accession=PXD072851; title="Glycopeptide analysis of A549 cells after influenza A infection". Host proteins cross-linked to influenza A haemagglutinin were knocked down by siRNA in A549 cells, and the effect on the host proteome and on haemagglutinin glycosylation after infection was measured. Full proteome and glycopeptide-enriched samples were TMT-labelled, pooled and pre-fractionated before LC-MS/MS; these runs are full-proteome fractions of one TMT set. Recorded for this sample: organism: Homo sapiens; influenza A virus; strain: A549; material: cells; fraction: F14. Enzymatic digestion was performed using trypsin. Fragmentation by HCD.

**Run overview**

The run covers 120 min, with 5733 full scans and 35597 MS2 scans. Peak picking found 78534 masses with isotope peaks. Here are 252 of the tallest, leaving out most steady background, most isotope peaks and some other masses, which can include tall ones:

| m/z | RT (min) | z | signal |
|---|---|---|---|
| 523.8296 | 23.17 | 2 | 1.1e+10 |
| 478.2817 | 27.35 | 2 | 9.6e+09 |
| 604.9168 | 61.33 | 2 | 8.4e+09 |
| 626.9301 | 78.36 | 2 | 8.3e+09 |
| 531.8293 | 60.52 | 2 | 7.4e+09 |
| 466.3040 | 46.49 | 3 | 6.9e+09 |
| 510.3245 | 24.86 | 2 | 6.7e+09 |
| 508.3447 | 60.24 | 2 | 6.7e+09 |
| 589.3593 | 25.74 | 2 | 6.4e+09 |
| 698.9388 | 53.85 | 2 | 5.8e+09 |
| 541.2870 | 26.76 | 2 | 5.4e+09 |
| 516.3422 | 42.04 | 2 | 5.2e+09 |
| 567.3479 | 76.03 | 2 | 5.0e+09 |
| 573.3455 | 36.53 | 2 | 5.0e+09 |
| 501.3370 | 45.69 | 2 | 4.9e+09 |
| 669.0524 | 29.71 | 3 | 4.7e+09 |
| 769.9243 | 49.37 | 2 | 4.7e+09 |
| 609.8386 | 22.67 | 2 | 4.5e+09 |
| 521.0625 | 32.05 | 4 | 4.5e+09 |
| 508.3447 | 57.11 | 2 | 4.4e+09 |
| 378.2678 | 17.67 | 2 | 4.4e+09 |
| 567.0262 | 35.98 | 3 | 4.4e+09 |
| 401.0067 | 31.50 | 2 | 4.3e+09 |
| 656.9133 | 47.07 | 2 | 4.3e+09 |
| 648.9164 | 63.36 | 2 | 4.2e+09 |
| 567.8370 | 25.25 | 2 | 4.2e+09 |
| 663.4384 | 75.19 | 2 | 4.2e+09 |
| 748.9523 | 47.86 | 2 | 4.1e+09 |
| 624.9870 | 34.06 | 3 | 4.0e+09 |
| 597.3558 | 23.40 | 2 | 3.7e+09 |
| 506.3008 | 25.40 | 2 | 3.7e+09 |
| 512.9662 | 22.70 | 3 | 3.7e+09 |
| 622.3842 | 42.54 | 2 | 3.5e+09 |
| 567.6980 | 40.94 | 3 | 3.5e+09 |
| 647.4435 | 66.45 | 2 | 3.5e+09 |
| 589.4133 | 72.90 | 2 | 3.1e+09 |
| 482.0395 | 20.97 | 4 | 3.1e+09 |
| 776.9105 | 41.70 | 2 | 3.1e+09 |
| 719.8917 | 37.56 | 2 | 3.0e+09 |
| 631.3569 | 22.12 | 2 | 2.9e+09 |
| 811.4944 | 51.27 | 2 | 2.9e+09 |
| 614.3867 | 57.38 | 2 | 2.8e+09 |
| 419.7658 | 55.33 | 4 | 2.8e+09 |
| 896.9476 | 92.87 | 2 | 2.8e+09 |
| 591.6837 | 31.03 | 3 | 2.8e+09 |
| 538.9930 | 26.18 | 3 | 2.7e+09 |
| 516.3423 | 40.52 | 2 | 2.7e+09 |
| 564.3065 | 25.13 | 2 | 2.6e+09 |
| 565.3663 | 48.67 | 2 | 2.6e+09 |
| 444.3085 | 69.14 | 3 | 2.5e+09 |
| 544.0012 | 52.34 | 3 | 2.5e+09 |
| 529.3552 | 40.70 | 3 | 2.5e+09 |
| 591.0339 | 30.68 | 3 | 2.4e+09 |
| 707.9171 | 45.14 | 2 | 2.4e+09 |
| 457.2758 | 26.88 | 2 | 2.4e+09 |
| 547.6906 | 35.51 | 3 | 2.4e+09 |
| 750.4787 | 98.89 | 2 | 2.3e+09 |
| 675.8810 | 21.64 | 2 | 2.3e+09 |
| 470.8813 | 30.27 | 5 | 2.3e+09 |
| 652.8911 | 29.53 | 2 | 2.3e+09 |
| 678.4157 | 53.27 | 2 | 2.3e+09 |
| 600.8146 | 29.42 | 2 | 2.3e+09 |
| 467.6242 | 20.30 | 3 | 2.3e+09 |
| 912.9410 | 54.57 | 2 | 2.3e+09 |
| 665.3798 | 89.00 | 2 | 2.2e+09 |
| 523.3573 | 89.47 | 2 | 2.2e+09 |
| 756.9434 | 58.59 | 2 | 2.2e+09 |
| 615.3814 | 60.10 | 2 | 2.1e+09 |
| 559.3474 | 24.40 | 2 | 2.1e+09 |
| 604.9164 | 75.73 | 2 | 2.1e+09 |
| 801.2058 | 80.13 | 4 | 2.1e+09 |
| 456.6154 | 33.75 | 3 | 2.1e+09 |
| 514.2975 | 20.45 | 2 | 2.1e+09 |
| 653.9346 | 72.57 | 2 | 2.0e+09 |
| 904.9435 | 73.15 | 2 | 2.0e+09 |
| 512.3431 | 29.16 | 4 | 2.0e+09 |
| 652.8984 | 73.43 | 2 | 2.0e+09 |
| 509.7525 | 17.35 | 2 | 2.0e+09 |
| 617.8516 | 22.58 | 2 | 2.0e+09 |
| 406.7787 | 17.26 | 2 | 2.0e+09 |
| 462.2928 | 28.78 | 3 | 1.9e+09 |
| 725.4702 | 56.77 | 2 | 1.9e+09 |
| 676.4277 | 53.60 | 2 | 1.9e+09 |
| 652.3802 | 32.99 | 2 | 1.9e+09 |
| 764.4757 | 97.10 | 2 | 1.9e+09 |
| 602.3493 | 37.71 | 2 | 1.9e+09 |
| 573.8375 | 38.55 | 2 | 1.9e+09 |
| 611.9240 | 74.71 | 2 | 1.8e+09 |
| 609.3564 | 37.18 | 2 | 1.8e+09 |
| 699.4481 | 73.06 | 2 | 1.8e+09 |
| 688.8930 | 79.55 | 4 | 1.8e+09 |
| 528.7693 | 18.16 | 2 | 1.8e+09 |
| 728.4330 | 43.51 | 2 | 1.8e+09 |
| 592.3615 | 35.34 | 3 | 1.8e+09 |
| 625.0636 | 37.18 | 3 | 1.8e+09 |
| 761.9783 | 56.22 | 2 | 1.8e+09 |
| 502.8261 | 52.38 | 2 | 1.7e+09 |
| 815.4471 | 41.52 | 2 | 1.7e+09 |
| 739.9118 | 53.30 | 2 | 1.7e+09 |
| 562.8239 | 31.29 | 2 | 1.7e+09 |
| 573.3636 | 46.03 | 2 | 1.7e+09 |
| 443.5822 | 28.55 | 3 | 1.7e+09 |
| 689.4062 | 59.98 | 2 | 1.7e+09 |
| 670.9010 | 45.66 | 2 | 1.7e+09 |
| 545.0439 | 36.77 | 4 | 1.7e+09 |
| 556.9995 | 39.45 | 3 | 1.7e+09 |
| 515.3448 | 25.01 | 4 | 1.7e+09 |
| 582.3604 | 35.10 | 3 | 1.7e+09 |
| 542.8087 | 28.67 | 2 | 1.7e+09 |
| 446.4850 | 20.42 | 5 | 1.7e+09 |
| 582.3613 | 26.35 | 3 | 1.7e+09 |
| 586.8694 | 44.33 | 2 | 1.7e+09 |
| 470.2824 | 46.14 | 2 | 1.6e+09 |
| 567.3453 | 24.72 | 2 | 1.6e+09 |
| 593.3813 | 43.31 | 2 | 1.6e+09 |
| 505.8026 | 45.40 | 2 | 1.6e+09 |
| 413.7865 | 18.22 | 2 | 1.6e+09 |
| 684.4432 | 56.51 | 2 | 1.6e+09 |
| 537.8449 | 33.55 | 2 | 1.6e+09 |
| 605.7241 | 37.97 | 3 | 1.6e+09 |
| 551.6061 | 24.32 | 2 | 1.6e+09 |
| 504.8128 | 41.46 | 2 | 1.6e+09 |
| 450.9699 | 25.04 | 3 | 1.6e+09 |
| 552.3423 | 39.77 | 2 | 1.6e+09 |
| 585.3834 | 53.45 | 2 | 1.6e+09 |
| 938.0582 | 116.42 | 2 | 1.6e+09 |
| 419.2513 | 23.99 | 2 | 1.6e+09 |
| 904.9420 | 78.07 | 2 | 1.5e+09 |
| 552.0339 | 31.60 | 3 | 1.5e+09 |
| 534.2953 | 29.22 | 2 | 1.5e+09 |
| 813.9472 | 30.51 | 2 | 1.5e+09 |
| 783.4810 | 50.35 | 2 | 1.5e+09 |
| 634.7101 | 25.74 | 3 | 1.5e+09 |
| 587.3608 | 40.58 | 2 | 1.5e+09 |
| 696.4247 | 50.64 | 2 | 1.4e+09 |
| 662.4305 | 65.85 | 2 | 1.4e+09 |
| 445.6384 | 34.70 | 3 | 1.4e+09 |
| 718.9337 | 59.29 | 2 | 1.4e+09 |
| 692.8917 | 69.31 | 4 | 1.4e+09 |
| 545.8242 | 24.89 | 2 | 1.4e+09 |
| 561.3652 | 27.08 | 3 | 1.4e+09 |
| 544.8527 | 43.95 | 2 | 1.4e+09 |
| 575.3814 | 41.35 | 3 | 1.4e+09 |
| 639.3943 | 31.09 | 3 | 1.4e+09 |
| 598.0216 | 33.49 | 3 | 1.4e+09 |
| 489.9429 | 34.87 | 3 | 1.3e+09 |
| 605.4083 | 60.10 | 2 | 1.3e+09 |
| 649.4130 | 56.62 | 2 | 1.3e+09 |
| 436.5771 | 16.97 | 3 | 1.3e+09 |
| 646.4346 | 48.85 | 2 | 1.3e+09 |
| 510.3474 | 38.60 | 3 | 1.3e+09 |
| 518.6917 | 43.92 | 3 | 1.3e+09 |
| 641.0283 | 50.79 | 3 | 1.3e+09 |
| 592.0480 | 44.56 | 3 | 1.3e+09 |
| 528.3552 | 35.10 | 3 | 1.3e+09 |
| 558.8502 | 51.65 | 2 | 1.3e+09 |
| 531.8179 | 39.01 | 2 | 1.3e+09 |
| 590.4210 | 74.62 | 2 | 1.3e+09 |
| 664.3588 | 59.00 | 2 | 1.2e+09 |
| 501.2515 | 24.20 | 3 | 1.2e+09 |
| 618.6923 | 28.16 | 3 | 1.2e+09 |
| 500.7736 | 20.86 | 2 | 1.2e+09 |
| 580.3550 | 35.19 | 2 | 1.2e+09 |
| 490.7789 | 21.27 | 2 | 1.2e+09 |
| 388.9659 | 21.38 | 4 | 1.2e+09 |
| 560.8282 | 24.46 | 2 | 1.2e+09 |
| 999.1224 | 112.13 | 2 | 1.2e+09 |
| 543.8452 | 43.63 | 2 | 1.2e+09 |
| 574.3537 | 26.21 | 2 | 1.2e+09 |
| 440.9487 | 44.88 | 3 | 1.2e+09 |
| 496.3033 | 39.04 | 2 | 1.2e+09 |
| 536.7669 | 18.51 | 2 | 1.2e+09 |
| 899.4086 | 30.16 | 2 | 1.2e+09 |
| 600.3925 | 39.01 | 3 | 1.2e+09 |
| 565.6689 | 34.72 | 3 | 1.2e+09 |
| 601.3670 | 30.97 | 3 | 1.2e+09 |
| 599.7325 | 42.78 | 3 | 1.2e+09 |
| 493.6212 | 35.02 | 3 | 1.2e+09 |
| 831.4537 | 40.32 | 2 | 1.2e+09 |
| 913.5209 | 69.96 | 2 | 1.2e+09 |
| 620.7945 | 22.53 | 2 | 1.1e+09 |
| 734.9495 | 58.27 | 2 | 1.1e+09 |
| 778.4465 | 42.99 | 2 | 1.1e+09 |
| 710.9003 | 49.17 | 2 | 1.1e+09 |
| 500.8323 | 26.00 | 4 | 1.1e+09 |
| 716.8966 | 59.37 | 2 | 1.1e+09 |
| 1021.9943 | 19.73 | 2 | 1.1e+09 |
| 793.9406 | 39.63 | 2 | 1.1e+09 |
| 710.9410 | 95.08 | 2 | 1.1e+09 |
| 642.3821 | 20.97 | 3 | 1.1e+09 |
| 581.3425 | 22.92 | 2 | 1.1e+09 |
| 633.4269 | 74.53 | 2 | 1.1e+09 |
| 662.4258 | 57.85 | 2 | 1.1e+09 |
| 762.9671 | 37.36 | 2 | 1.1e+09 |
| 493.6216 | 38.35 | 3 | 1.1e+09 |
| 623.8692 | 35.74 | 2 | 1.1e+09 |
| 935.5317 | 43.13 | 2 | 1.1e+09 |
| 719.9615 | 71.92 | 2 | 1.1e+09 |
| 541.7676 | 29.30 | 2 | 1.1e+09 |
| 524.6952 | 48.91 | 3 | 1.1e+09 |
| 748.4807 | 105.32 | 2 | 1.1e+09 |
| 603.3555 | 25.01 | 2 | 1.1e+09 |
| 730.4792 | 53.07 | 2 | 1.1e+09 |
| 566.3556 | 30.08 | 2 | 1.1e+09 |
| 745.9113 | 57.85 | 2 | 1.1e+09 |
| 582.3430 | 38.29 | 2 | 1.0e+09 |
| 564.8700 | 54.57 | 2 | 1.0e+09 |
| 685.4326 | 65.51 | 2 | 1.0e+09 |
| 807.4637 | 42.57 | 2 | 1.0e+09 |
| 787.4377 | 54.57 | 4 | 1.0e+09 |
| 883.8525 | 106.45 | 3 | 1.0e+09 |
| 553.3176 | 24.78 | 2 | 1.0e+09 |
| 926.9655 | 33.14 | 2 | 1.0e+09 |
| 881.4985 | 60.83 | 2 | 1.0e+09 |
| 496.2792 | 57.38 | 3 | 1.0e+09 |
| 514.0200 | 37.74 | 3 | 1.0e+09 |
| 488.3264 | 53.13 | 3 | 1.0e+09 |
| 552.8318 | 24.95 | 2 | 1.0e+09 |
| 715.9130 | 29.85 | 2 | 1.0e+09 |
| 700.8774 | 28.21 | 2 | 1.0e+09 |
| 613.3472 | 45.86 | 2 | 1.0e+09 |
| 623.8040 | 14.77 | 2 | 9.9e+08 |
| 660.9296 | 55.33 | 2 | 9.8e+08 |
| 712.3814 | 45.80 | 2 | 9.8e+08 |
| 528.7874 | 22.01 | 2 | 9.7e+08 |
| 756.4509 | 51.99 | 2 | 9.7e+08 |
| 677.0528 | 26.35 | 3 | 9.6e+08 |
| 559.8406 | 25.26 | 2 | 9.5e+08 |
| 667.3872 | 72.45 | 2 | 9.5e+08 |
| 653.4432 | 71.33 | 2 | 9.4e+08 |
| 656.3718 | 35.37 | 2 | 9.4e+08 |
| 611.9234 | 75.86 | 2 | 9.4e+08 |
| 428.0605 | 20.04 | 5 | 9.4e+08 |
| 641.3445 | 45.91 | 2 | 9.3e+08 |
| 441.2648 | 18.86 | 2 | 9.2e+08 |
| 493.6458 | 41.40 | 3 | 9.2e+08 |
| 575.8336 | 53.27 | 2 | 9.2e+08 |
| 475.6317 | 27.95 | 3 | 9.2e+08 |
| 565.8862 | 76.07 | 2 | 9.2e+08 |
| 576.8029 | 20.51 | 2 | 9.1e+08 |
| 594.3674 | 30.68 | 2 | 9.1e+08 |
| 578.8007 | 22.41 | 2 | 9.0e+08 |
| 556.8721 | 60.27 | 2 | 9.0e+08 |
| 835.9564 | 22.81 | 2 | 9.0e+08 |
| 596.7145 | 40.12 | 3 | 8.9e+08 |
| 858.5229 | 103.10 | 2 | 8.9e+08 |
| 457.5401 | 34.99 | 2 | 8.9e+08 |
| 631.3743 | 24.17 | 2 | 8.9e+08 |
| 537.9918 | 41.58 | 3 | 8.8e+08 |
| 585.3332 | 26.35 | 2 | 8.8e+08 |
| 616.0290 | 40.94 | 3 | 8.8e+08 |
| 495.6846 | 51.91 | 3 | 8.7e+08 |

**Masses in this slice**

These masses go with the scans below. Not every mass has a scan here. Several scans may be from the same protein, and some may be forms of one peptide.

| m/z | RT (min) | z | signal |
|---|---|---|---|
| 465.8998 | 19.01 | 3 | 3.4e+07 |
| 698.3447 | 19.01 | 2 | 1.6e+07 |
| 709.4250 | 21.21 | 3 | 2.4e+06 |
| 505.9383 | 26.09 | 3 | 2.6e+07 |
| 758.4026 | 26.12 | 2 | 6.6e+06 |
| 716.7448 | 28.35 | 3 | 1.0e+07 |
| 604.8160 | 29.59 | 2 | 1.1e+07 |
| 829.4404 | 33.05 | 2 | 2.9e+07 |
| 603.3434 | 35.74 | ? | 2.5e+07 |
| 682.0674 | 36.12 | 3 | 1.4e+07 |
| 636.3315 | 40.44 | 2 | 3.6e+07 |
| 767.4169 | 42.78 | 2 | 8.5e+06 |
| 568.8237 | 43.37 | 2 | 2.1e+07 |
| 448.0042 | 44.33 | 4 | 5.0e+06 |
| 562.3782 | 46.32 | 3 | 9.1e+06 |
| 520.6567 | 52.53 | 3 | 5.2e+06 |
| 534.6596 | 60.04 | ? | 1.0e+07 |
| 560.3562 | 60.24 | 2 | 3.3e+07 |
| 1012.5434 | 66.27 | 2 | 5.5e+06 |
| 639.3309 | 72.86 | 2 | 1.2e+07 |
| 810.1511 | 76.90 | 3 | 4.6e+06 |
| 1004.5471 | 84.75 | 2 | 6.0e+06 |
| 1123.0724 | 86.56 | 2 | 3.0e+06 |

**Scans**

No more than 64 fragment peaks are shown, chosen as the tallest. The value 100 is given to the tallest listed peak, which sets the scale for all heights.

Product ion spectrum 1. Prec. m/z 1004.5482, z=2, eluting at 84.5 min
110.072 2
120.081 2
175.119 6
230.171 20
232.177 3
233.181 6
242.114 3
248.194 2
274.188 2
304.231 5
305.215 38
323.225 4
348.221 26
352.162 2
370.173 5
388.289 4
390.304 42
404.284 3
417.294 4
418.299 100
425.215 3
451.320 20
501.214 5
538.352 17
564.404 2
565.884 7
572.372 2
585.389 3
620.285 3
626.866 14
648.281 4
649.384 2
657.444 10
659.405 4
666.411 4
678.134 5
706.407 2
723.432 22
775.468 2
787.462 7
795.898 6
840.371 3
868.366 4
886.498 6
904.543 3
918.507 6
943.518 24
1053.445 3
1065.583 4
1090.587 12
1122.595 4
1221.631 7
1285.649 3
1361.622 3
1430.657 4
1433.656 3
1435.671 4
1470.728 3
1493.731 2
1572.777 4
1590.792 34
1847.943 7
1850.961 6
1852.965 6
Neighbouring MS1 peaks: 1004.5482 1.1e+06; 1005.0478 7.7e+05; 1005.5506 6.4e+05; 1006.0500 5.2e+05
Assignments: 451.32 y1 | 538.35 y2 | 666.41 y3 | 723.43 y4 | 886.50 y5 | 943.52 y6 | 1090.59 y7 | 1221.63 y8 | 1493.73 y11 | 1590.79 y12 | 795.90 y12 2+ | 418.30 b1 | 572.37 b3 | 659.41 b4 | 787.46 b5 | 918.51 b6 | 1065.58 b7 | 1122.60 b8 | 1285.65 b9 | 1470.73 b11 | 649.38 y3-NH3 | 706.41 y4-NH3 | 1572.78 y12-H2O | 390.30 a1 | 242.11 int. PGS | 370.17 int. PGSQ | 501.21 int. PGSQM | 648.28 int. PGSQMF | 120.08 immonium F | 305.22 whole tag
Proposed peptides: {"[+304.2071]-LPGSQMFGYGQSK[+304.2071]": "very high, 99%"}
From: RNA-binding protein 6 (RBM6, P78332)

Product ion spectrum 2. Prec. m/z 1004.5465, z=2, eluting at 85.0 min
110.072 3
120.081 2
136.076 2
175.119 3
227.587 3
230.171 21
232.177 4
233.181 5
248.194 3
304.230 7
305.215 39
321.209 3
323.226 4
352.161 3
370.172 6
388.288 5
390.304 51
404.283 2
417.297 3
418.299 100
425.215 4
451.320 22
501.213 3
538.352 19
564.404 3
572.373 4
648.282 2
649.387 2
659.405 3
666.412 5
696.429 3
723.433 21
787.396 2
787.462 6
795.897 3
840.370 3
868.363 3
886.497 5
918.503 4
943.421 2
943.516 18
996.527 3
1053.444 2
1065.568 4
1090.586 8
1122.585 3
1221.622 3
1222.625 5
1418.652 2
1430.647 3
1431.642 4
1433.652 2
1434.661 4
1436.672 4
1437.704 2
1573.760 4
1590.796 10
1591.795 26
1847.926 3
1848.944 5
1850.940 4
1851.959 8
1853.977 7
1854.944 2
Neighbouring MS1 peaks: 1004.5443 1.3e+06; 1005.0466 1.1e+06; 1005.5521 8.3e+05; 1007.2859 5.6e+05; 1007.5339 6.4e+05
Same precursor as scan 1. Shared peaks include scan 1's y3, y4, y5, y6, y7, y8, y12 and y12 2+.
Assignments: 451.32 y1 | 538.35 y2 | 666.41 y3 | 723.43 y4 | 886.50 y5 | 943.52 y6 | 1090.59 y7 | 1221.62 y8 | 1590.80 y12 | 795.90 y12 2+ | 418.30 b1 | 572.37 b3 | 659.41 b4 | 787.46 b5 | 918.50 b6 | 1065.57 b7 | 1122.59 b8 | 649.39 y3-NH3 | 1573.76 y12-NH3 | 390.30 a1 | 370.17 int. PGSQ | 501.21 int. PGSQM | 648.28 int. PGSQMF | 120.08 immonium F | 136.08 immonium Y | 305.22 whole tag | 1222.63 y8 13C
Proposed peptides: {"[+304.2071]-LPGSQMFGYGQSK[+304.2071]": "very high, 99%"}
From: RNA-binding protein 6 (RBM6, P78332)

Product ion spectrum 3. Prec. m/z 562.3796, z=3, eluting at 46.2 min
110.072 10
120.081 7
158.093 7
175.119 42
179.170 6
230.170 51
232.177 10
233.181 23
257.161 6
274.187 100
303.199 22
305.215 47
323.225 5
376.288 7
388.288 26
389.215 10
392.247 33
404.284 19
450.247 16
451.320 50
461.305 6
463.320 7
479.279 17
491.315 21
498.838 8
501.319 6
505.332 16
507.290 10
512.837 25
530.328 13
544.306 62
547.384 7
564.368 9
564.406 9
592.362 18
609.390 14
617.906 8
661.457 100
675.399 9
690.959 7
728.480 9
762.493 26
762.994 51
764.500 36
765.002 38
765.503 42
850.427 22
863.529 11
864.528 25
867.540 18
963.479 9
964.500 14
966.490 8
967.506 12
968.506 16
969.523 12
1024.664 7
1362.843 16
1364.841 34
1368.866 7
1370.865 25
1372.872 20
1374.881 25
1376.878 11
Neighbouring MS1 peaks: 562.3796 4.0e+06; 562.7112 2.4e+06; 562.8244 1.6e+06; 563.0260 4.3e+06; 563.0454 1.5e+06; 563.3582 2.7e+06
Assignments: 451.32 y1 | 564.41 y2 | 661.46 y3 | 547.38 y4 2+ | 392.25 b1 | 479.28 b2 | 592.36 b3 | 1024.66 b4 | 512.84 b4 2+ | 617.91 b6 2+ | 609.39 b6-NH3 2+ | 564.37 a3 | 305.22 whole tag
Proposed peptides: {"[+304.2071]-SSLK[+304.2071]PIK[+304.2071]": "very high, 99%"}
From: Nipped-B-like protein (NIPBL, Q6KC79)

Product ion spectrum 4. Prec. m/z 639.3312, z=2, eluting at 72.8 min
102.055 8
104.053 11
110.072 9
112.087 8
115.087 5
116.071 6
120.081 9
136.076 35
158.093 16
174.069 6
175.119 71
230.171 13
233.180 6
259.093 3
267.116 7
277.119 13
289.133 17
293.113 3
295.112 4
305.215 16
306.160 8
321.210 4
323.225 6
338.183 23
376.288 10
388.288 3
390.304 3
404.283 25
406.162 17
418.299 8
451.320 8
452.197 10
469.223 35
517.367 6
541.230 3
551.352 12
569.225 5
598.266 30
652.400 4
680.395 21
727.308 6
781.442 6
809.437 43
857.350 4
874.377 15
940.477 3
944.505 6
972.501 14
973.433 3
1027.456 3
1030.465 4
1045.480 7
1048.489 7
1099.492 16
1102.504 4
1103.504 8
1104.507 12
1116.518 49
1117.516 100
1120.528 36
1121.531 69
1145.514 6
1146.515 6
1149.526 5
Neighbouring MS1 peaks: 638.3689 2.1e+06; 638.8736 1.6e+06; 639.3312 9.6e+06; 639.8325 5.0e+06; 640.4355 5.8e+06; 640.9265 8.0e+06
Assignments: 175.12 y1 | 306.16 y2 | 469.22 y3 | 598.27 y4 | 727.31 y5 | 874.38 y6 | 404.28 b1 | 551.35 b2 | 680.40 b3 | 809.44 b4 | 972.50 b5 | 158.09 y1-NH3 | 289.13 y2-NH3 | 452.20 y3-NH3 | 857.35 y6-NH3 | 376.29 a1 | 652.40 a3 | 781.44 a4 | 944.51 a5 | 259.09 int. EE | 267.12 int. YM-CO | 277.12 int. FE | 293.11 int. EY | 295.11 int. YM | 406.16 int. FEE | 569.23 int. FEEY | 102.06 immonium E | 104.05 immonium M | 112.09 immonium R-NH3 | 120.08 immonium F | 136.08 immonium Y | 305.22 whole tag
Proposed peptides: {"[+304.2071]-VFEEYMR": "very high, 99%"}
From: Thioredoxin reductase-like selenoprotein T (SELENOT, P62341)

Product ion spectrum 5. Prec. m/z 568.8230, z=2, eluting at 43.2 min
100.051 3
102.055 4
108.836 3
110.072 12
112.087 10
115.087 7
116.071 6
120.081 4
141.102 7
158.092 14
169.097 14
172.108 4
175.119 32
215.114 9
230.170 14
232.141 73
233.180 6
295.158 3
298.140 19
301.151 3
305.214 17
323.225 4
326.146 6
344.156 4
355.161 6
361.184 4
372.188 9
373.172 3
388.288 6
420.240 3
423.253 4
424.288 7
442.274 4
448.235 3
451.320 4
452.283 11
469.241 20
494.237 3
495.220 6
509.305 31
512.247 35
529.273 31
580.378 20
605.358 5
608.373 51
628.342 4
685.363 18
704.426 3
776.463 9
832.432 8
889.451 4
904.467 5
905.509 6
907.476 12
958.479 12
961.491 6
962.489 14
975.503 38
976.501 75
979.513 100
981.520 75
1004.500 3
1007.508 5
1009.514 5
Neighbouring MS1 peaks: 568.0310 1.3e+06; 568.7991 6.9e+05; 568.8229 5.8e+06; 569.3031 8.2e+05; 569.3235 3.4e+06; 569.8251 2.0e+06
Assignments: 175.12 y1 | 232.14 y2 | 361.18 y3 | 529.27 y5 | 628.34 y6 | 685.36 y7 | 452.28 b1 | 509.31 b2 | 608.37 b3 | 776.46 b5 | 905.51 b6 | 158.09 y1-NH3 | 215.11 y2-NH3 | 344.16 y3-NH3 | 512.25 y5-NH3 | 424.29 a1 | 580.38 a3 | 298.14 int. PAE | 355.16 int. PAEG | 102.06 immonium E | 112.09 immonium R-NH3 | 120.08 immonium F | 305.21 whole tag
Proposed peptides: {"[+304.2071]-FGVPAEGR": "very high, 99%"}
From: Heat shock protein beta-8 (HSPB8, Q9UJY1)

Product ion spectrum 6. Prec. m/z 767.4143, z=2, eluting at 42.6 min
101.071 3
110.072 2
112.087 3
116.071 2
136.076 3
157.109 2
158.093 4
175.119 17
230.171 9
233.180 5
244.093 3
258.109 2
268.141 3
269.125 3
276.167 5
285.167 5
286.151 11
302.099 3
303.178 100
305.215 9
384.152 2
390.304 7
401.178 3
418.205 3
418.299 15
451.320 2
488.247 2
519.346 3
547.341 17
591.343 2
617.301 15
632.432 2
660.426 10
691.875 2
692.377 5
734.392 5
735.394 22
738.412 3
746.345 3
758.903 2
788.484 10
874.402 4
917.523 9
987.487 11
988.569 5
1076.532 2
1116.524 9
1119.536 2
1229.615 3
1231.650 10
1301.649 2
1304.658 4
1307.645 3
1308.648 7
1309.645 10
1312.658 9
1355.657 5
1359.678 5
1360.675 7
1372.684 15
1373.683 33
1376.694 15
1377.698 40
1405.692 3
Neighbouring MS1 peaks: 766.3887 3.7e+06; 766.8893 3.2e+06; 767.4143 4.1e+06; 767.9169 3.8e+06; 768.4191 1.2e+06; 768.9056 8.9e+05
Assignments: 175.12 y1 | 303.18 y2 | 418.21 y3 | 617.30 y5 | 746.35 y6 | 874.40 y7 | 987.49 y8 | 1116.52 y9 | 418.30 b1 | 547.34 b2 | 660.43 b3 | 788.48 b4 | 917.52 b5 | 988.57 b6 | 1231.65 b8 | 157.11 y1-H2O | 158.09 y1-NH3 | 285.17 y2-H2O | 286.15 y2-NH3 | 401.18 y3-NH3 | 390.30 a1 | 519.35 a2 | 632.43 a3 | 758.90 precursor-NH3 2+ | 244.09 int. QD | 258.11 int. QE | 101.07 immonium Q | 112.09 immonium R-NH3 | 305.22 whole tag
Proposed peptides: {"[+304.2071]-LELQEAQDQR": "very high, 99%"}
From: CAP-Gly domain-containing linker protein 2 (CLIP2, Q9UDT6)

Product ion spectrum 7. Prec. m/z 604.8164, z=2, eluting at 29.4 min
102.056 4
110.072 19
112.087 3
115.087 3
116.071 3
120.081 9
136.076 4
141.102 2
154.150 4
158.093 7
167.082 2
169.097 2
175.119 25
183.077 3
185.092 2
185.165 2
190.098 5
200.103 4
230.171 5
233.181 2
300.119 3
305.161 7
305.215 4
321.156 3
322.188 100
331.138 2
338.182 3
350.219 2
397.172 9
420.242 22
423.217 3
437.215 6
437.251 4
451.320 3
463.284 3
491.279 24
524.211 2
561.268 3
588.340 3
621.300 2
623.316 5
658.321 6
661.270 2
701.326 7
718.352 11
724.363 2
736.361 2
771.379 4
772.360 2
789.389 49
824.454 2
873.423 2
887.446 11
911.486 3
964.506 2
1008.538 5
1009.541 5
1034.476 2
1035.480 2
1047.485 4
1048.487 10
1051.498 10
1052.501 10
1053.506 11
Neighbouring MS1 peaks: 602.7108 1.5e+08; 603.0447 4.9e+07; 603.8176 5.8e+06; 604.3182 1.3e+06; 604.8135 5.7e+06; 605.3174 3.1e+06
Assignments: 175.12 y1 | 322.19 y2 | 437.22 y3 | 621.30 y5 | 718.35 y6 | 789.39 y7 | 420.24 b1 | 491.28 b2 | 887.45 b6 | 158.09 y1-NH3 | 305.16 y2-NH3 | 701.33 y6-NH3 | 771.38 y7-H2O | 772.36 y7-NH3 | 463.28 a2 | 141.10 int. AP-CO | 167.08 int. PS-H2O | 169.10 int. AP | 185.09 int. PS | 300.12 int. PSD | 397.17 int. PPSD | 112.09 immonium R-NH3 | 120.08 immonium F | 305.22 whole tag
Proposed peptides: {"[+304.2071]-DAPPSDFR": "very high, 98%"}
From: RNA-binding protein 6 (RBM6, P78332)

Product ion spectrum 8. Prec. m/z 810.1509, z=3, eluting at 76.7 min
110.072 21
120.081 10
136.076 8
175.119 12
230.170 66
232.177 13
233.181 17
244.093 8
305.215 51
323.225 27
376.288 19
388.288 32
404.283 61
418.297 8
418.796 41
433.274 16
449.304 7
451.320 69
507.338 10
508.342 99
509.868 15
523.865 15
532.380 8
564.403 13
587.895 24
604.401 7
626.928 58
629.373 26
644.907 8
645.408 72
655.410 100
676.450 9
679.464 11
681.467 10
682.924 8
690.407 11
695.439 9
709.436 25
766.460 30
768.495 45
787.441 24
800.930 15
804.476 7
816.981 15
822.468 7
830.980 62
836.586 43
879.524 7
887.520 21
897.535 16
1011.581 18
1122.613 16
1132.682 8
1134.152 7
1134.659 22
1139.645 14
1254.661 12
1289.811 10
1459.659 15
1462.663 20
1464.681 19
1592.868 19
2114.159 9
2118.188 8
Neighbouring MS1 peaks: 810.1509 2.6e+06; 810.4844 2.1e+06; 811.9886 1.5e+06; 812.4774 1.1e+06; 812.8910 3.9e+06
Assignments: 451.32 y1 | 508.34 y2 | 655.41 y3 | 768.50 y4 | 897.54 y5 | 1011.58 y6 | 1139.65 y7 | 1254.66 y8 | 1592.87 y11 | 404.28 b1 | 836.59 b2 | 418.80 b2 2+ | 523.87 b4 2+ | 587.90 b5 2+ | 1289.81 b6 | 645.41 b6 2+ | 709.44 b7 2+ | 766.46 b8 2+ | 830.98 b9 2+ | 887.52 b10 2+ | 879.52 y5-H2O | 1122.61 y7-NH3 | 822.47 b9-NH3 2+ | 376.29 a1 | 804.48 precursor-NH3 3+ | 244.09 int. QD | 120.08 immonium F | 305.22 whole tag
Proposed peptides: {"[+304.2071]-VK[+304.2071]PLQDQNELFGK[+304.2071]": "very high, 99%"}
From: Splicing factor 3A subunit 3 (SF3A3, Q12874)

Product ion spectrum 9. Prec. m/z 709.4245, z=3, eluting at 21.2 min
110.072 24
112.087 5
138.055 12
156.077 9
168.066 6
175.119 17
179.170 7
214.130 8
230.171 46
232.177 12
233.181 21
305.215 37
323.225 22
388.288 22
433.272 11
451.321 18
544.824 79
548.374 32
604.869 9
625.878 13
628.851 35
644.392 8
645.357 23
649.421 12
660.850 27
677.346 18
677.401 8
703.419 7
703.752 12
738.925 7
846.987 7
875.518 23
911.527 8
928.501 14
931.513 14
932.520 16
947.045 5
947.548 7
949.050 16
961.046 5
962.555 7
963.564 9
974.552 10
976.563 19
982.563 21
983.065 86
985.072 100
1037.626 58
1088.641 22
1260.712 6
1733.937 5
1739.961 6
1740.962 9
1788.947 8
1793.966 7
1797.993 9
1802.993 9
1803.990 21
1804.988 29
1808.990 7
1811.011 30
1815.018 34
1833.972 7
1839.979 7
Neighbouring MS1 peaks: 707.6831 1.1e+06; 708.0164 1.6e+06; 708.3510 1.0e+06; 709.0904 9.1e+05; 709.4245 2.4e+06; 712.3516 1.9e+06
Assignments: 451.32 y1 | 548.37 y2 | 649.42 y3 | 875.52 y5 | 1088.64 y7 | 544.82 y7 2+ | 433.27 b1 | 1037.63 b4 | 625.88 b6 2+ | 738.93 b8 2+ | 703.42 precursor-NH3 3+ | 112.09 immonium R-NH3 | 305.22 whole tag | 703.75 precursor-NH3 3+ 13C
Proposed peptides: {"[+304.2071]-QK[+304.2071]GDGRPETPK[+304.2071] picked at isotope +1": "very high, 99%"}
From: Nipped-B-like protein (NIPBL, Q6KC79)

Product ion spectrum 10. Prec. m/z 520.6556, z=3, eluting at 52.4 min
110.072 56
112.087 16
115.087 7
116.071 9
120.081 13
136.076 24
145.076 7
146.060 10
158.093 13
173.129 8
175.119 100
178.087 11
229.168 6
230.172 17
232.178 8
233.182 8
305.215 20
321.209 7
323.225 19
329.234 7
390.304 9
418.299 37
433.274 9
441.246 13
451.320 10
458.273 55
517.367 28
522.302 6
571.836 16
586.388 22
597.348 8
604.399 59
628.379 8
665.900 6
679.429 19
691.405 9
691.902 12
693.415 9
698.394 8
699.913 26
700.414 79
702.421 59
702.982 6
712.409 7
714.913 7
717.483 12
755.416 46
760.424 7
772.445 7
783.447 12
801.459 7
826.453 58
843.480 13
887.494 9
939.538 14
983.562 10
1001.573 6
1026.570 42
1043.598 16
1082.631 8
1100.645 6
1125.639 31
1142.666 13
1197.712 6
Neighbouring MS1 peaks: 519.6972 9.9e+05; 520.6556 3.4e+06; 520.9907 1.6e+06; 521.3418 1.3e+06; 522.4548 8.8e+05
Assignments: 175.12 y1 | 458.27 y4 | 772.45 y7 | 843.48 y8 | 1043.60 y10 | 522.30 y10 2+ | 1142.67 y11 | 571.84 y11 2+ | 418.30 b1 | 517.37 b2 | 604.40 b3 | 717.48 b4 | 158.09 y1-NH3 | 441.25 y4-NH3 | 597.35 y5-NH3 | 698.39 y6-NH3 | 755.42 y7-NH3 | 826.45 y8-NH3 | 939.54 y9-NH3 | 1026.57 y10-NH3 | 1125.64 y11-NH3 | 586.39 b3-H2O | 390.30 a1 | 112.09 immonium R-NH3 | 305.22 whole tag
Proposed peptides: {"[+304.2071]-LVSIAGTRPSVR": "very high, 99%"}
From: Elongator complex protein 4 (ELP4, Q96EB1)

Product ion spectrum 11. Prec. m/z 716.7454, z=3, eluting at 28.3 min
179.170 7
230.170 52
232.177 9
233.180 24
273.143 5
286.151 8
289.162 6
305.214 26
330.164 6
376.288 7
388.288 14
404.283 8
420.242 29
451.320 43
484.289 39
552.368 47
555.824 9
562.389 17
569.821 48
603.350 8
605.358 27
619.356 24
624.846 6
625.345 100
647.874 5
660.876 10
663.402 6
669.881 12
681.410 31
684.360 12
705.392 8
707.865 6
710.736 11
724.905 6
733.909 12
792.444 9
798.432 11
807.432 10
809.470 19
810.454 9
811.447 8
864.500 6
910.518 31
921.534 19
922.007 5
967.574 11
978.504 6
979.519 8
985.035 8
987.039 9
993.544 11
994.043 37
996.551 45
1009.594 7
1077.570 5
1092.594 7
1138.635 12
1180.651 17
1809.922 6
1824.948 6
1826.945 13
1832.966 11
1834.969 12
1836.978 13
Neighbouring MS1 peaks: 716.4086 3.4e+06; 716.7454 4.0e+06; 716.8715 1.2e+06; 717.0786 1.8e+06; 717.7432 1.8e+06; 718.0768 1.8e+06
Assignments: 451.32 y1 | 552.37 y2 | 681.41 y3 | 809.47 y4 | 910.52 y5 | 1009.59 y6 | 1180.65 y8 | 864.50 y10 2+ | 420.24 b1 | 967.57 b3 | 484.29 b3 2+ | 1138.64 b5 | 569.82 b5 2+ | 619.36 b6 2+ | 669.88 b7 2+ | 733.91 b8 2+ | 798.43 b9 2+ | 663.40 y3-H2O | 792.44 y4-NH3 | 660.88 b7-H2O 2+ | 724.91 b8-H2O 2+ | 710.74 precursor-NH3 3+ | 605.36 int. K[+304.2071]DG | 305.21 whole tag
Proposed peptides: {"[+304.2071]-DK[+304.2071]DGNVTQETK[+304.2071] picked at isotope +1": "very high, 99%"}
From: Nipped-B-like protein (NIPBL, Q6KC79)

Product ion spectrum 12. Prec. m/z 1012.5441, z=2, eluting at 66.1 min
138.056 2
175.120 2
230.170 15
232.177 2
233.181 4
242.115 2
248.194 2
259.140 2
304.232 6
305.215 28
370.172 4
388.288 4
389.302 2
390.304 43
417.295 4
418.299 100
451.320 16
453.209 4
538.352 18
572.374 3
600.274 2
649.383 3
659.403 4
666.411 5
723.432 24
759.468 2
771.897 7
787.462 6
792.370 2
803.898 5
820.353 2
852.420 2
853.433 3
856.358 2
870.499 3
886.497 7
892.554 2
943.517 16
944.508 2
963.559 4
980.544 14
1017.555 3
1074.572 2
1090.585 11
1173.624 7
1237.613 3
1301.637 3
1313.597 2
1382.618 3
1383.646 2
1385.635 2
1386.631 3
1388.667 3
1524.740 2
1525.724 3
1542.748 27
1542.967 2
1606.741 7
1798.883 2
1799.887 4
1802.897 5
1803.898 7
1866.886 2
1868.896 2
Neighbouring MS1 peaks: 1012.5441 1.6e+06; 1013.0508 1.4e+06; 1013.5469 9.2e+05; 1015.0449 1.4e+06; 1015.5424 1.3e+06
Against scan 1, the neutral mass is about 15.99 Da heavier. Recurring here: scan 1's b5, y1, y2, y3, y4, y5, y6 and y7. Moved by the same mass, divided by the ion's charge: scan 1's y8 to 1237.61, y12 2+ to 803.90.
Assignments: 451.32 y1 | 538.35 y2 | 666.41 y3 | 723.43 y4 | 886.50 y5 | 943.52 y6 | 1090.59 y7 | 1237.61 y8 | 803.90 y12 2+ | 418.30 b1 | 572.37 b3 | 659.40 b4 | 787.46 b5 | 649.38 y3-NH3 | 1173.62 y8-CH4SO | 771.90 y12-CH4SO 2+ | 870.50 b6-CH4SO | 390.30 a1 | 759.47 a5 | 980.54 precursor-CH4SO 2+ | 242.12 int. PGS | 370.17 int. PGSQ | 305.22 whole tag
Proposed peptides: {"[+304.2071]-LPGSQM[+15.9949]FGYGQSK[+304.2071]": "very high, 99%"}
From: RNA-binding protein 6 (RBM6, P78332)

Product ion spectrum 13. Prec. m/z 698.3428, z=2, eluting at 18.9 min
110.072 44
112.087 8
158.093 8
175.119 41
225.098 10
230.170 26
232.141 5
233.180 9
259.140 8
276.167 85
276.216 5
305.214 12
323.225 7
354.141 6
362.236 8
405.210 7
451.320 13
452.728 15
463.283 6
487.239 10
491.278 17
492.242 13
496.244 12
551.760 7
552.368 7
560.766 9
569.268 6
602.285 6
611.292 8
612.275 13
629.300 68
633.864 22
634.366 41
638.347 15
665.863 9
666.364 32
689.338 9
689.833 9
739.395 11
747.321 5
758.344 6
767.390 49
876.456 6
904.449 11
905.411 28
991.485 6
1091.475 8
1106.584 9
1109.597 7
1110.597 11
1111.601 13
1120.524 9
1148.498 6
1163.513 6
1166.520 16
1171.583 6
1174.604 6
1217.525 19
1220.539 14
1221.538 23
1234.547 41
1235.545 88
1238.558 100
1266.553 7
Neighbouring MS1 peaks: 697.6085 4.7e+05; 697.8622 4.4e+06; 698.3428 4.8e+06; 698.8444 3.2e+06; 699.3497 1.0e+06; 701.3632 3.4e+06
Assignments: 175.12 y1 | 276.17 y2 | 405.21 y3 | 492.24 y4 | 629.30 y5 | 758.34 y6 | 905.41 y7 | 362.24 b1 | 491.28 b2 | 638.35 b3 | 767.39 b4 | 904.45 b5 | 452.73 b5 2+ | 991.49 b6 | 496.24 b6 2+ | 1120.52 b7 | 560.77 b7 2+ | 611.29 b8 2+ | 158.09 y1-NH3 | 259.14 y2-NH3 | 612.28 y5-NH3 | 487.24 b6-H2O 2+ | 551.76 b7-H2O 2+ | 602.29 b8-H2O 2+ | 463.28 a2 | 739.40 a4 | 876.46 a5 | 689.34 precursor-H2O 2+ | 689.83 precursor-NH3 2+ | 225.10 int. HS | 354.14 int. EHS | 110.07 immonium H | 112.09 immonium R-NH3 | 305.21 whole tag
Proposed peptides: {"[+304.2071]-GEFEHSETR": "very high, 99%"}
From: RNA-binding protein 6 (RBM6, P78332)

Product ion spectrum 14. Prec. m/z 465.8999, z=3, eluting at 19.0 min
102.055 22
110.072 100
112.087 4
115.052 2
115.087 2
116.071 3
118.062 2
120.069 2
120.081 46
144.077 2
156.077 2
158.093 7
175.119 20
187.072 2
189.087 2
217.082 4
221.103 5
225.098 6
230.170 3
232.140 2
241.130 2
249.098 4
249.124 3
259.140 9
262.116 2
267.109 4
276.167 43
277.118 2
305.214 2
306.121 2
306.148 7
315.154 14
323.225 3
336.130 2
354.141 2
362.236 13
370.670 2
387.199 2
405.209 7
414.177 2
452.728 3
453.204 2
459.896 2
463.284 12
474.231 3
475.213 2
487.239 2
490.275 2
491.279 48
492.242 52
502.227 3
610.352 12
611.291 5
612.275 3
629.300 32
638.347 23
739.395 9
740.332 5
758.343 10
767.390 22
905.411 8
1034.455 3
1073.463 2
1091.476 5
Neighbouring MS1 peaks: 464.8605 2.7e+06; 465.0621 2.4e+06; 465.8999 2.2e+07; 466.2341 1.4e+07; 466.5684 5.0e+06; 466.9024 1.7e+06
Same neutral mass as scan 13, at another charge and at about the same time. Recurring here: scan 13's b8 2+, y1, y2, y3, y4, y5, y6 and y7.
Assignments: 175.12 y1 | 276.17 y2 | 405.21 y3 | 492.24 y4 | 629.30 y5 | 315.15 y5 2+ | 758.34 y6 | 905.41 y7 | 453.20 y7 2+ | 1034.46 y8 | 362.24 b1 | 491.28 b2 | 638.35 b3 | 767.39 b4 | 452.73 b5 2+ | 611.29 b8 2+ | 158.09 y1-NH3 | 259.14 y2-NH3 | 387.20 y3-H2O | 474.23 y4-H2O | 475.21 y4-NH3 | 612.28 y5-NH3 | 306.15 y5-H2O 2+ | 740.33 y6-H2O | 370.67 y6-H2O 2+ | 487.24 b6-H2O 2+ | 463.28 a2 | 610.35 a3 | 739.40 a4 | 459.90 precursor-H2O 3+ | 189.09 int. SE-CO | 217.08 int. SE | 225.10 int. HS | 249.10 int. EH-H2O | 249.12 int. EF-CO | 267.11 int. EH | 277.12 int. EF | 336.13 int. EHS-H2O | 354.14 int. EHS | 414.18 int. FEH | 102.06 immonium E | 110.07 immonium H | 112.09 immonium R-NH3 | 120.08 immonium F | 305.21 whole tag
Proposed peptides: {"[+304.2071]-GEFEHSETR": "very high, 99%"}
From: RNA-binding protein 6 (RBM6, P78332)

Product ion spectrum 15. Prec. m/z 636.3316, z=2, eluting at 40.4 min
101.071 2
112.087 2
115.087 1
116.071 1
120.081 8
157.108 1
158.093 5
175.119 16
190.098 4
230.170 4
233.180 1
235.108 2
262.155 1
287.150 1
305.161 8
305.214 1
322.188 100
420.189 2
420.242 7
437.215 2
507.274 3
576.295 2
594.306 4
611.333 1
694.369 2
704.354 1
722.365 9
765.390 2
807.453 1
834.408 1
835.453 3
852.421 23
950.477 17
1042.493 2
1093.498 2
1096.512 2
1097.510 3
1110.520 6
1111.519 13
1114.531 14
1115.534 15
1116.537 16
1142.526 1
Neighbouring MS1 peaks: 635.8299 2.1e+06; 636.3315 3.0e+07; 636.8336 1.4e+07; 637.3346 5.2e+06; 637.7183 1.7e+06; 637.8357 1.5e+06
Assignments: 175.12 y1 | 322.19 y2 | 437.22 y3 | 765.39 y6 | 852.42 y7 | 420.24 b1 | 507.27 b2 | 594.31 b3 | 722.37 b4 | 835.45 b5 | 950.48 b6 | 157.11 y1-H2O | 158.09 y1-NH3 | 305.16 y2-NH3 | 420.19 y3-NH3 | 834.41 y7-H2O | 576.30 b3-H2O | 704.35 b4-H2O | 694.37 a4 | 807.45 a5 | 101.07 immonium Q | 112.09 immonium R-NH3 | 120.08 immonium F | 305.21 whole tag
Proposed peptides: {"[+304.2071]-DSSQLDFR": "very high, 99%"}
From: RNA-binding protein 6 (RBM6, P78332)

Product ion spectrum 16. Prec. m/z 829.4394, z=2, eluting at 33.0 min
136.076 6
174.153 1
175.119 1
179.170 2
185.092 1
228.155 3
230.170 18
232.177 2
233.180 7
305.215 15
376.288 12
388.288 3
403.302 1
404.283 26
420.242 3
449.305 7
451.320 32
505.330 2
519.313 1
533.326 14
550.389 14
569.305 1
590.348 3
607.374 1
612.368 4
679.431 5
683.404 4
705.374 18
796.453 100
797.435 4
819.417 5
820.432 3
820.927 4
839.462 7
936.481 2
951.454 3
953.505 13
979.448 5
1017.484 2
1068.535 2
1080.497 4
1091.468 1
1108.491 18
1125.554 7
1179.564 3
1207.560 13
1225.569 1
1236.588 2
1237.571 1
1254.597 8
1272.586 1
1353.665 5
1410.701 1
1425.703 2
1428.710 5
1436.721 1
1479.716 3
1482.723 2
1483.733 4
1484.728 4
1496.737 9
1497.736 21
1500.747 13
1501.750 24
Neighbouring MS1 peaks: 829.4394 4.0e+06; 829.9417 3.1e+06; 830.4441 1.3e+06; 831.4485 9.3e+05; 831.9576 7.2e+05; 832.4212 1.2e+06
Assignments: 451.32 y1 | 550.39 y2 | 679.43 y3 | 839.46 y4 | 953.51 y5 | 1068.54 y6 | 1125.55 y7 | 1254.60 y8 | 404.28 b1 | 533.33 b2 | 590.35 b3 | 705.37 b4 | 819.42 b5 | 979.45 b6 | 1108.49 b7 | 1207.56 b8 | 936.48 y5-NH3 | 1236.59 y8-H2O | 1237.57 y8-NH3 | 1091.47 b7-NH3 | 376.29 a1 | 505.33 a2 | 951.45 a6 | 1080.50 a7 | 1179.56 a8 | 820.43 precursor-H2O 2+ | 820.93 precursor-NH3 2+ | 305.22 whole tag
Proposed peptides: {"[+304.2071]-VEGDNC[+57.0215]EVK[+304.2071]": "very high, 99%"}
From: Cation-independent mannose-6-phosphate receptor (IGF2R, P11717)

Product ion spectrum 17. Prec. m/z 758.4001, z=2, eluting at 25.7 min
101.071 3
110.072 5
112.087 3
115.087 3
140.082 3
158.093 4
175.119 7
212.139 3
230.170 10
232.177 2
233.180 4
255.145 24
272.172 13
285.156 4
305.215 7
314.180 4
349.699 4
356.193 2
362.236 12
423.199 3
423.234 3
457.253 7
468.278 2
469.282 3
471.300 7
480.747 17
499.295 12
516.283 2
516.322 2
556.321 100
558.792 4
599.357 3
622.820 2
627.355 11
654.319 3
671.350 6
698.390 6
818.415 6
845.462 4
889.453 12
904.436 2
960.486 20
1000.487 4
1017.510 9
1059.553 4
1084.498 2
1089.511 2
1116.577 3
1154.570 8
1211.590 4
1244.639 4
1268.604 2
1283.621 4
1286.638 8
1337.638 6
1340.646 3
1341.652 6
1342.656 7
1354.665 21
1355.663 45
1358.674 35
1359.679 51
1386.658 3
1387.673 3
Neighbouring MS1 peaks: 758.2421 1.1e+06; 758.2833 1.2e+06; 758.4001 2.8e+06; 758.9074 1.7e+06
Assignments: 175.12 y1 | 272.17 y2 | 457.25 y4 | 556.32 y5 | 671.35 y6 | 818.42 y7 | 889.45 y8 | 1017.51 y9 | 1154.57 y10 | 362.24 b1 | 499.30 b2 | 627.36 b3 | 698.39 b4 | 845.46 b5 | 423.23 b5 2+ | 960.49 b6 | 480.75 b6 2+ | 1059.55 b7 | 1116.58 b8 | 558.79 b8 2+ | 1244.64 b9 | 622.82 b9 2+ | 158.09 y1-NH3 | 255.15 y2-NH3 | 654.32 y6-NH3 | 1000.49 y9-NH3 | 471.30 a2 | 599.36 a3 | 285.16 int. VGQ | 101.07 immonium Q | 110.07 immonium H | 112.09 immonium R-NH3 | 305.22 whole tag
Proposed peptides: {"[+304.2071]-GHQAFDVGQPR": "high, 90%"}
From: Cation-independent mannose-6-phosphate receptor (IGF2R, P11717)

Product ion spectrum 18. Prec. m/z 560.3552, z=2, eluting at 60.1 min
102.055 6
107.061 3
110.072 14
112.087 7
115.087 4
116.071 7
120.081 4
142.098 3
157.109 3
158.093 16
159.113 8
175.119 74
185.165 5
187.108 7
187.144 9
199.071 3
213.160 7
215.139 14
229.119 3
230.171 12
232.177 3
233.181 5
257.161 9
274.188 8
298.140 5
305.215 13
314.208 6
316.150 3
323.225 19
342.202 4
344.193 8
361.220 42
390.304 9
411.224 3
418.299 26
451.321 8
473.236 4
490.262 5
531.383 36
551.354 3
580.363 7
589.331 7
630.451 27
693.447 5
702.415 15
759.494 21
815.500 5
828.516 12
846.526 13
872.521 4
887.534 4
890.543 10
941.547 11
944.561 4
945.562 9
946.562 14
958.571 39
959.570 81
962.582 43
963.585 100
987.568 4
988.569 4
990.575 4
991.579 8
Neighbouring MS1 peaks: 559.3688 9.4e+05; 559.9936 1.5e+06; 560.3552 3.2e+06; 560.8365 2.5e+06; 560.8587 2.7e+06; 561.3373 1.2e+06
Assignments: 175.12 y1 | 274.19 y2 | 361.22 y3 | 490.26 y4 | 589.33 y5 | 702.42 y6 | 418.30 b1 | 531.38 b2 | 630.45 b3 | 759.49 b4 | 846.53 b5 | 157.11 y1-H2O | 158.09 y1-NH3 | 257.16 y2-NH3 | 344.19 y3-NH3 | 473.24 y4-NH3 | 828.52 b5-H2O | 390.30 a1 | 551.35 precursor-H2O 2+ | 298.14 int. VES-H2O | 316.15 int. VES | 342.20 int. LVE | 102.06 immonium E | 112.09 immonium R-NH3 | 305.22 whole tag
Proposed peptides: {"[+304.2071]-LLVESVR": "very high, 99%"}
From: CAP-Gly domain-containing linker protein 2 (CLIP2, Q9UDT6)

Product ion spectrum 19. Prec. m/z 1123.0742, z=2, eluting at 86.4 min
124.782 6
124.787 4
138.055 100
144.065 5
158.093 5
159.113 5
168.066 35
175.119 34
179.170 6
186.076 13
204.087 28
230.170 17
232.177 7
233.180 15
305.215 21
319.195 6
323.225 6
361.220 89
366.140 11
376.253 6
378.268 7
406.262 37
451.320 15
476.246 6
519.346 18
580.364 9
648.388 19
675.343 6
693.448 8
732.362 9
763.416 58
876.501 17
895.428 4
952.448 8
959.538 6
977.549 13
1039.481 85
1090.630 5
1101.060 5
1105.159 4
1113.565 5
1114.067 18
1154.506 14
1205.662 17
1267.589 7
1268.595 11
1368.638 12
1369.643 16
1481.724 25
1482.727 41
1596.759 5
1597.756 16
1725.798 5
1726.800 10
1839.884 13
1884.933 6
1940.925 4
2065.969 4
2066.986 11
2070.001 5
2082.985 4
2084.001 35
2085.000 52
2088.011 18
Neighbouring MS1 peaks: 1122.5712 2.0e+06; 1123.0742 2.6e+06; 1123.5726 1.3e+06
Assignments: 175.12 y1 | 361.22 y3 | 476.25 y4 | 675.34 y7 | 732.36 y8 | 895.43 y9 | 952.45 y10 | 1039.48 y11 | 1154.51 y12 | 1267.59 y13 | 1368.64 y14 | 1481.72 y15 | 1596.76 y16 | 1725.80 y17 | 406.26 b1 | 519.35 b2 | 648.39 b3 | 763.42 b4 | 876.50 b5 | 977.55 b6 | 1090.63 b7 | 1205.66 b8 | 158.09 y1-NH3 | 959.54 b6-H2O | 378.27 a1 | 1113.57 precursor-H2O 2+ | 1114.07 precursor-NH3 2+ | 305.22 whole tag | 1268.60 y13 13C | 1369.64 y14 13C | 1482.73 y15 13C | 1597.76 y16 13C | 1726.80 y17 13C
Proposed peptides: {"[+304.2071]-TLEDLTLDSGYGGAADSVR picked at isotope +1": "very high, 99%"}
From: Ankyrin repeat- and BTB/POZ domain-containing protein 3 (ABTB3, A6QL63)

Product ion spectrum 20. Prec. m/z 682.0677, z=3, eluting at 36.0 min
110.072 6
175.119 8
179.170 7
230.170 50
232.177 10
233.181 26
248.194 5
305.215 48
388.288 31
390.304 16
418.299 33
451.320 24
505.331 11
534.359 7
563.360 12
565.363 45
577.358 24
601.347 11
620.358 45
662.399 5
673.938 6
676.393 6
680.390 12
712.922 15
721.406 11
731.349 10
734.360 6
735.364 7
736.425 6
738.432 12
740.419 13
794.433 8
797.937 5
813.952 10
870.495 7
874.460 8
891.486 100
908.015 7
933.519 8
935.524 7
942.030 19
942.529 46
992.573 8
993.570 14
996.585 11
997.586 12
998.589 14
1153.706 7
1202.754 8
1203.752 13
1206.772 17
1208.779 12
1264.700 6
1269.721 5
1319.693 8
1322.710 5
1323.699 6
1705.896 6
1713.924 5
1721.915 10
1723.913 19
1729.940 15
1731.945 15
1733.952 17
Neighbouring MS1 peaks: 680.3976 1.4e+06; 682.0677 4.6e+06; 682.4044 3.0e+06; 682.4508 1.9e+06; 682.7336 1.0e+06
Assignments: 451.32 y1 | 565.36 y2 | 680.39 y3 | 794.43 y4 | 891.49 y5 | 662.40 y6 2+ | 712.92 y7 2+ | 813.95 y9 2+ | 418.30 b1 | 505.33 b2 | 620.36 b3 | 721.41 b4 | 1153.71 b5 | 577.36 b5 2+ | 740.42 b8 2+ | 874.46 y5-NH3 | 390.30 a1 | 676.39 precursor-NH3 3+ | 305.22 whole tag
Proposed peptides: {"[+304.2071]-LSDTK[+304.2071]PNDNK[+304.2071]": "very high, 99%"}
From: Nipped-B-like protein (NIPBL, Q6KC79)

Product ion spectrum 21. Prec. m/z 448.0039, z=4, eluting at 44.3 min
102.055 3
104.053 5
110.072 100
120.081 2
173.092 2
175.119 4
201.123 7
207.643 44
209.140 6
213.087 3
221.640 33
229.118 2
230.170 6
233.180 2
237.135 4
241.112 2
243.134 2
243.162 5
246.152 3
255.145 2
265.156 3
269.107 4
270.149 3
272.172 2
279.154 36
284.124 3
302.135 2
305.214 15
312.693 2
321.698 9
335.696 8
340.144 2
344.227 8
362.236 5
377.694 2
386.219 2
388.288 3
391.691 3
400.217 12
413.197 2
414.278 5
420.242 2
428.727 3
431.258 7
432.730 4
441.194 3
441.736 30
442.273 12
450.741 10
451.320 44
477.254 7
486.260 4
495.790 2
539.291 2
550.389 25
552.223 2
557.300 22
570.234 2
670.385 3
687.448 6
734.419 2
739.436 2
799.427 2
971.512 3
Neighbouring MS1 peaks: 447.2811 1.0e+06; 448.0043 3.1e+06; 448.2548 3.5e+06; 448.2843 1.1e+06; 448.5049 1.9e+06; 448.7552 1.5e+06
Assignments: 451.32 y1 | 550.39 y2 | 687.45 y3 | 344.23 y3 2+ | 495.79 y6 2+ | 442.27 b1 | 221.64 b1 2+ | 557.30 b2 | 279.15 b2 2+ | 670.39 b3 | 335.70 b3 2+ | 799.43 b4 | 400.22 b4 2+ | 450.74 b5 2+ | 971.51 b6 | 486.26 b6 2+ | 539.29 b2-H2O | 270.15 b2-H2O 2+ | 441.74 b5-H2O 2+ | 477.25 b6-H2O 2+ | 414.28 a1 | 173.09 int. TA | 201.12 int. DL-CO | 209.14 int. HV-CO | 229.12 int. DL | 237.14 int. HV | 241.11 int. MH-CO | 243.13 int. LE | 269.11 int. MH | 284.12 int. ETA-H2O | 302.14 int. ETA | 340.14 int. AMH | 441.19 int. TAMH | 102.06 immonium E | 104.05 immonium M | 110.07 immonium H | 305.21 whole tag
Proposed peptides: {"[+304.2071]-HDLETAMHVK[+304.2071]": "very high, 99%"}
From: CAP-Gly domain-containing linker protein 2 (CLIP2, Q9UDT6)

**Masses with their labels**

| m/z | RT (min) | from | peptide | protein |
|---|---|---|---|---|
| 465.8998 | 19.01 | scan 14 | [+304.2071]-GEFEHSETR | RBM6 |
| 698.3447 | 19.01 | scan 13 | [+304.2071]-GEFEHSETR | RBM6 |
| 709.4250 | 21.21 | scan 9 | [+304.2071]-QK[+304.2071]GDGRPETPK[+304.2071] picked at isotope +1 | NIPBL |
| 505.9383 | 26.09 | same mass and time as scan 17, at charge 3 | [+304.2071]-GHQAFDVGQPR | IGF2R |
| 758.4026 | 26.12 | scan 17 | [+304.2071]-GHQAFDVGQPR | IGF2R |
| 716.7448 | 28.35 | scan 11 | [+304.2071]-DK[+304.2071]DGNVTQETK[+304.2071] picked at isotope +1 | NIPBL |
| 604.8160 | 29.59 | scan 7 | [+304.2071]-DAPPSDFR | RBM6 |
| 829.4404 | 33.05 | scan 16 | [+304.2071]-VEGDNC[+57.0215]EVK[+304.2071] | IGF2R |
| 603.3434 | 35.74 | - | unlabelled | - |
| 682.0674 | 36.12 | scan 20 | [+304.2071]-LSDTK[+304.2071]PNDNK[+304.2071] | NIPBL |
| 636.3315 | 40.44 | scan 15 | [+304.2071]-DSSQLDFR | RBM6 |
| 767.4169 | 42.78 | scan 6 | [+304.2071]-LELQEAQDQR | CLIP2 |
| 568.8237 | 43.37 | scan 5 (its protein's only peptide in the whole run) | [+304.2071]-FGVPAEGR | HSPB8 (rests on one peptide) |
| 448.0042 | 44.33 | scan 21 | [+304.2071]-HDLETAMHVK[+304.2071] | CLIP2 |
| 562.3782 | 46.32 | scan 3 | [+304.2071]-SSLK[+304.2071]PIK[+304.2071] | NIPBL |
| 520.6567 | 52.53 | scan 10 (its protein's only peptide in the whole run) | [+304.2071]-LVSIAGTRPSVR | ELP4 (rests on one peptide) |
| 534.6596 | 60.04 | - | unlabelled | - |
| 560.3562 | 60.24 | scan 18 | [+304.2071]-LLVESVR | CLIP2 |
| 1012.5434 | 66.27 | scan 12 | [+304.2071]-LPGSQM[+15.9949]FGYGQSK[+304.2071] | RBM6 |
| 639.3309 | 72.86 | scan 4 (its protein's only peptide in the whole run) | [+304.2071]-VFEEYMR | SELENOT (rests on one peptide) |
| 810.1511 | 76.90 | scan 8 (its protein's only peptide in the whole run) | [+304.2071]-VK[+304.2071]PLQDQNELFGK[+304.2071] | SF3A3 (rests on one peptide) |
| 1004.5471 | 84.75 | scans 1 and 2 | [+304.2071]-LPGSQMFGYGQSK[+304.2071] | RBM6 |
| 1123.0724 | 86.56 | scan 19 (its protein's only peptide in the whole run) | [+304.2071]-TLEDLTLDSGYGGAADSVR picked at isotope +1 | ABTB3 (rests on one peptide) |

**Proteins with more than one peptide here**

- Scans 1, 2, 7, 12, 13, 14 and 15: 4 peptides of RNA-binding protein 6 (RBM6, P78332). These scans cover residues 109-116, 169-176, 332-340 and 413-425 of its 1123 residues.
- Scans 3, 9, 11 and 20: 4 peptides of Nipped-B-like protein (NIPBL, Q6KC79). These scans cover residues 678-687, 727-737, 964-974 and 1026-1032 of its 2804 residues.
- Scans 6, 18 and 21: 3 peptides of CAP-Gly domain-containing linker protein 2 (CLIP2, Q9UDT6). These scans cover residues 419-425, 671-680 and 716-725 of its 1046 residues.
- Scans 16 and 17: 2 peptides of Cation-independent mannose-6-phosphate receptor (IGF2R, P11717). These scans cover residues 239-249 and 1222-1230 of its 2491 residues.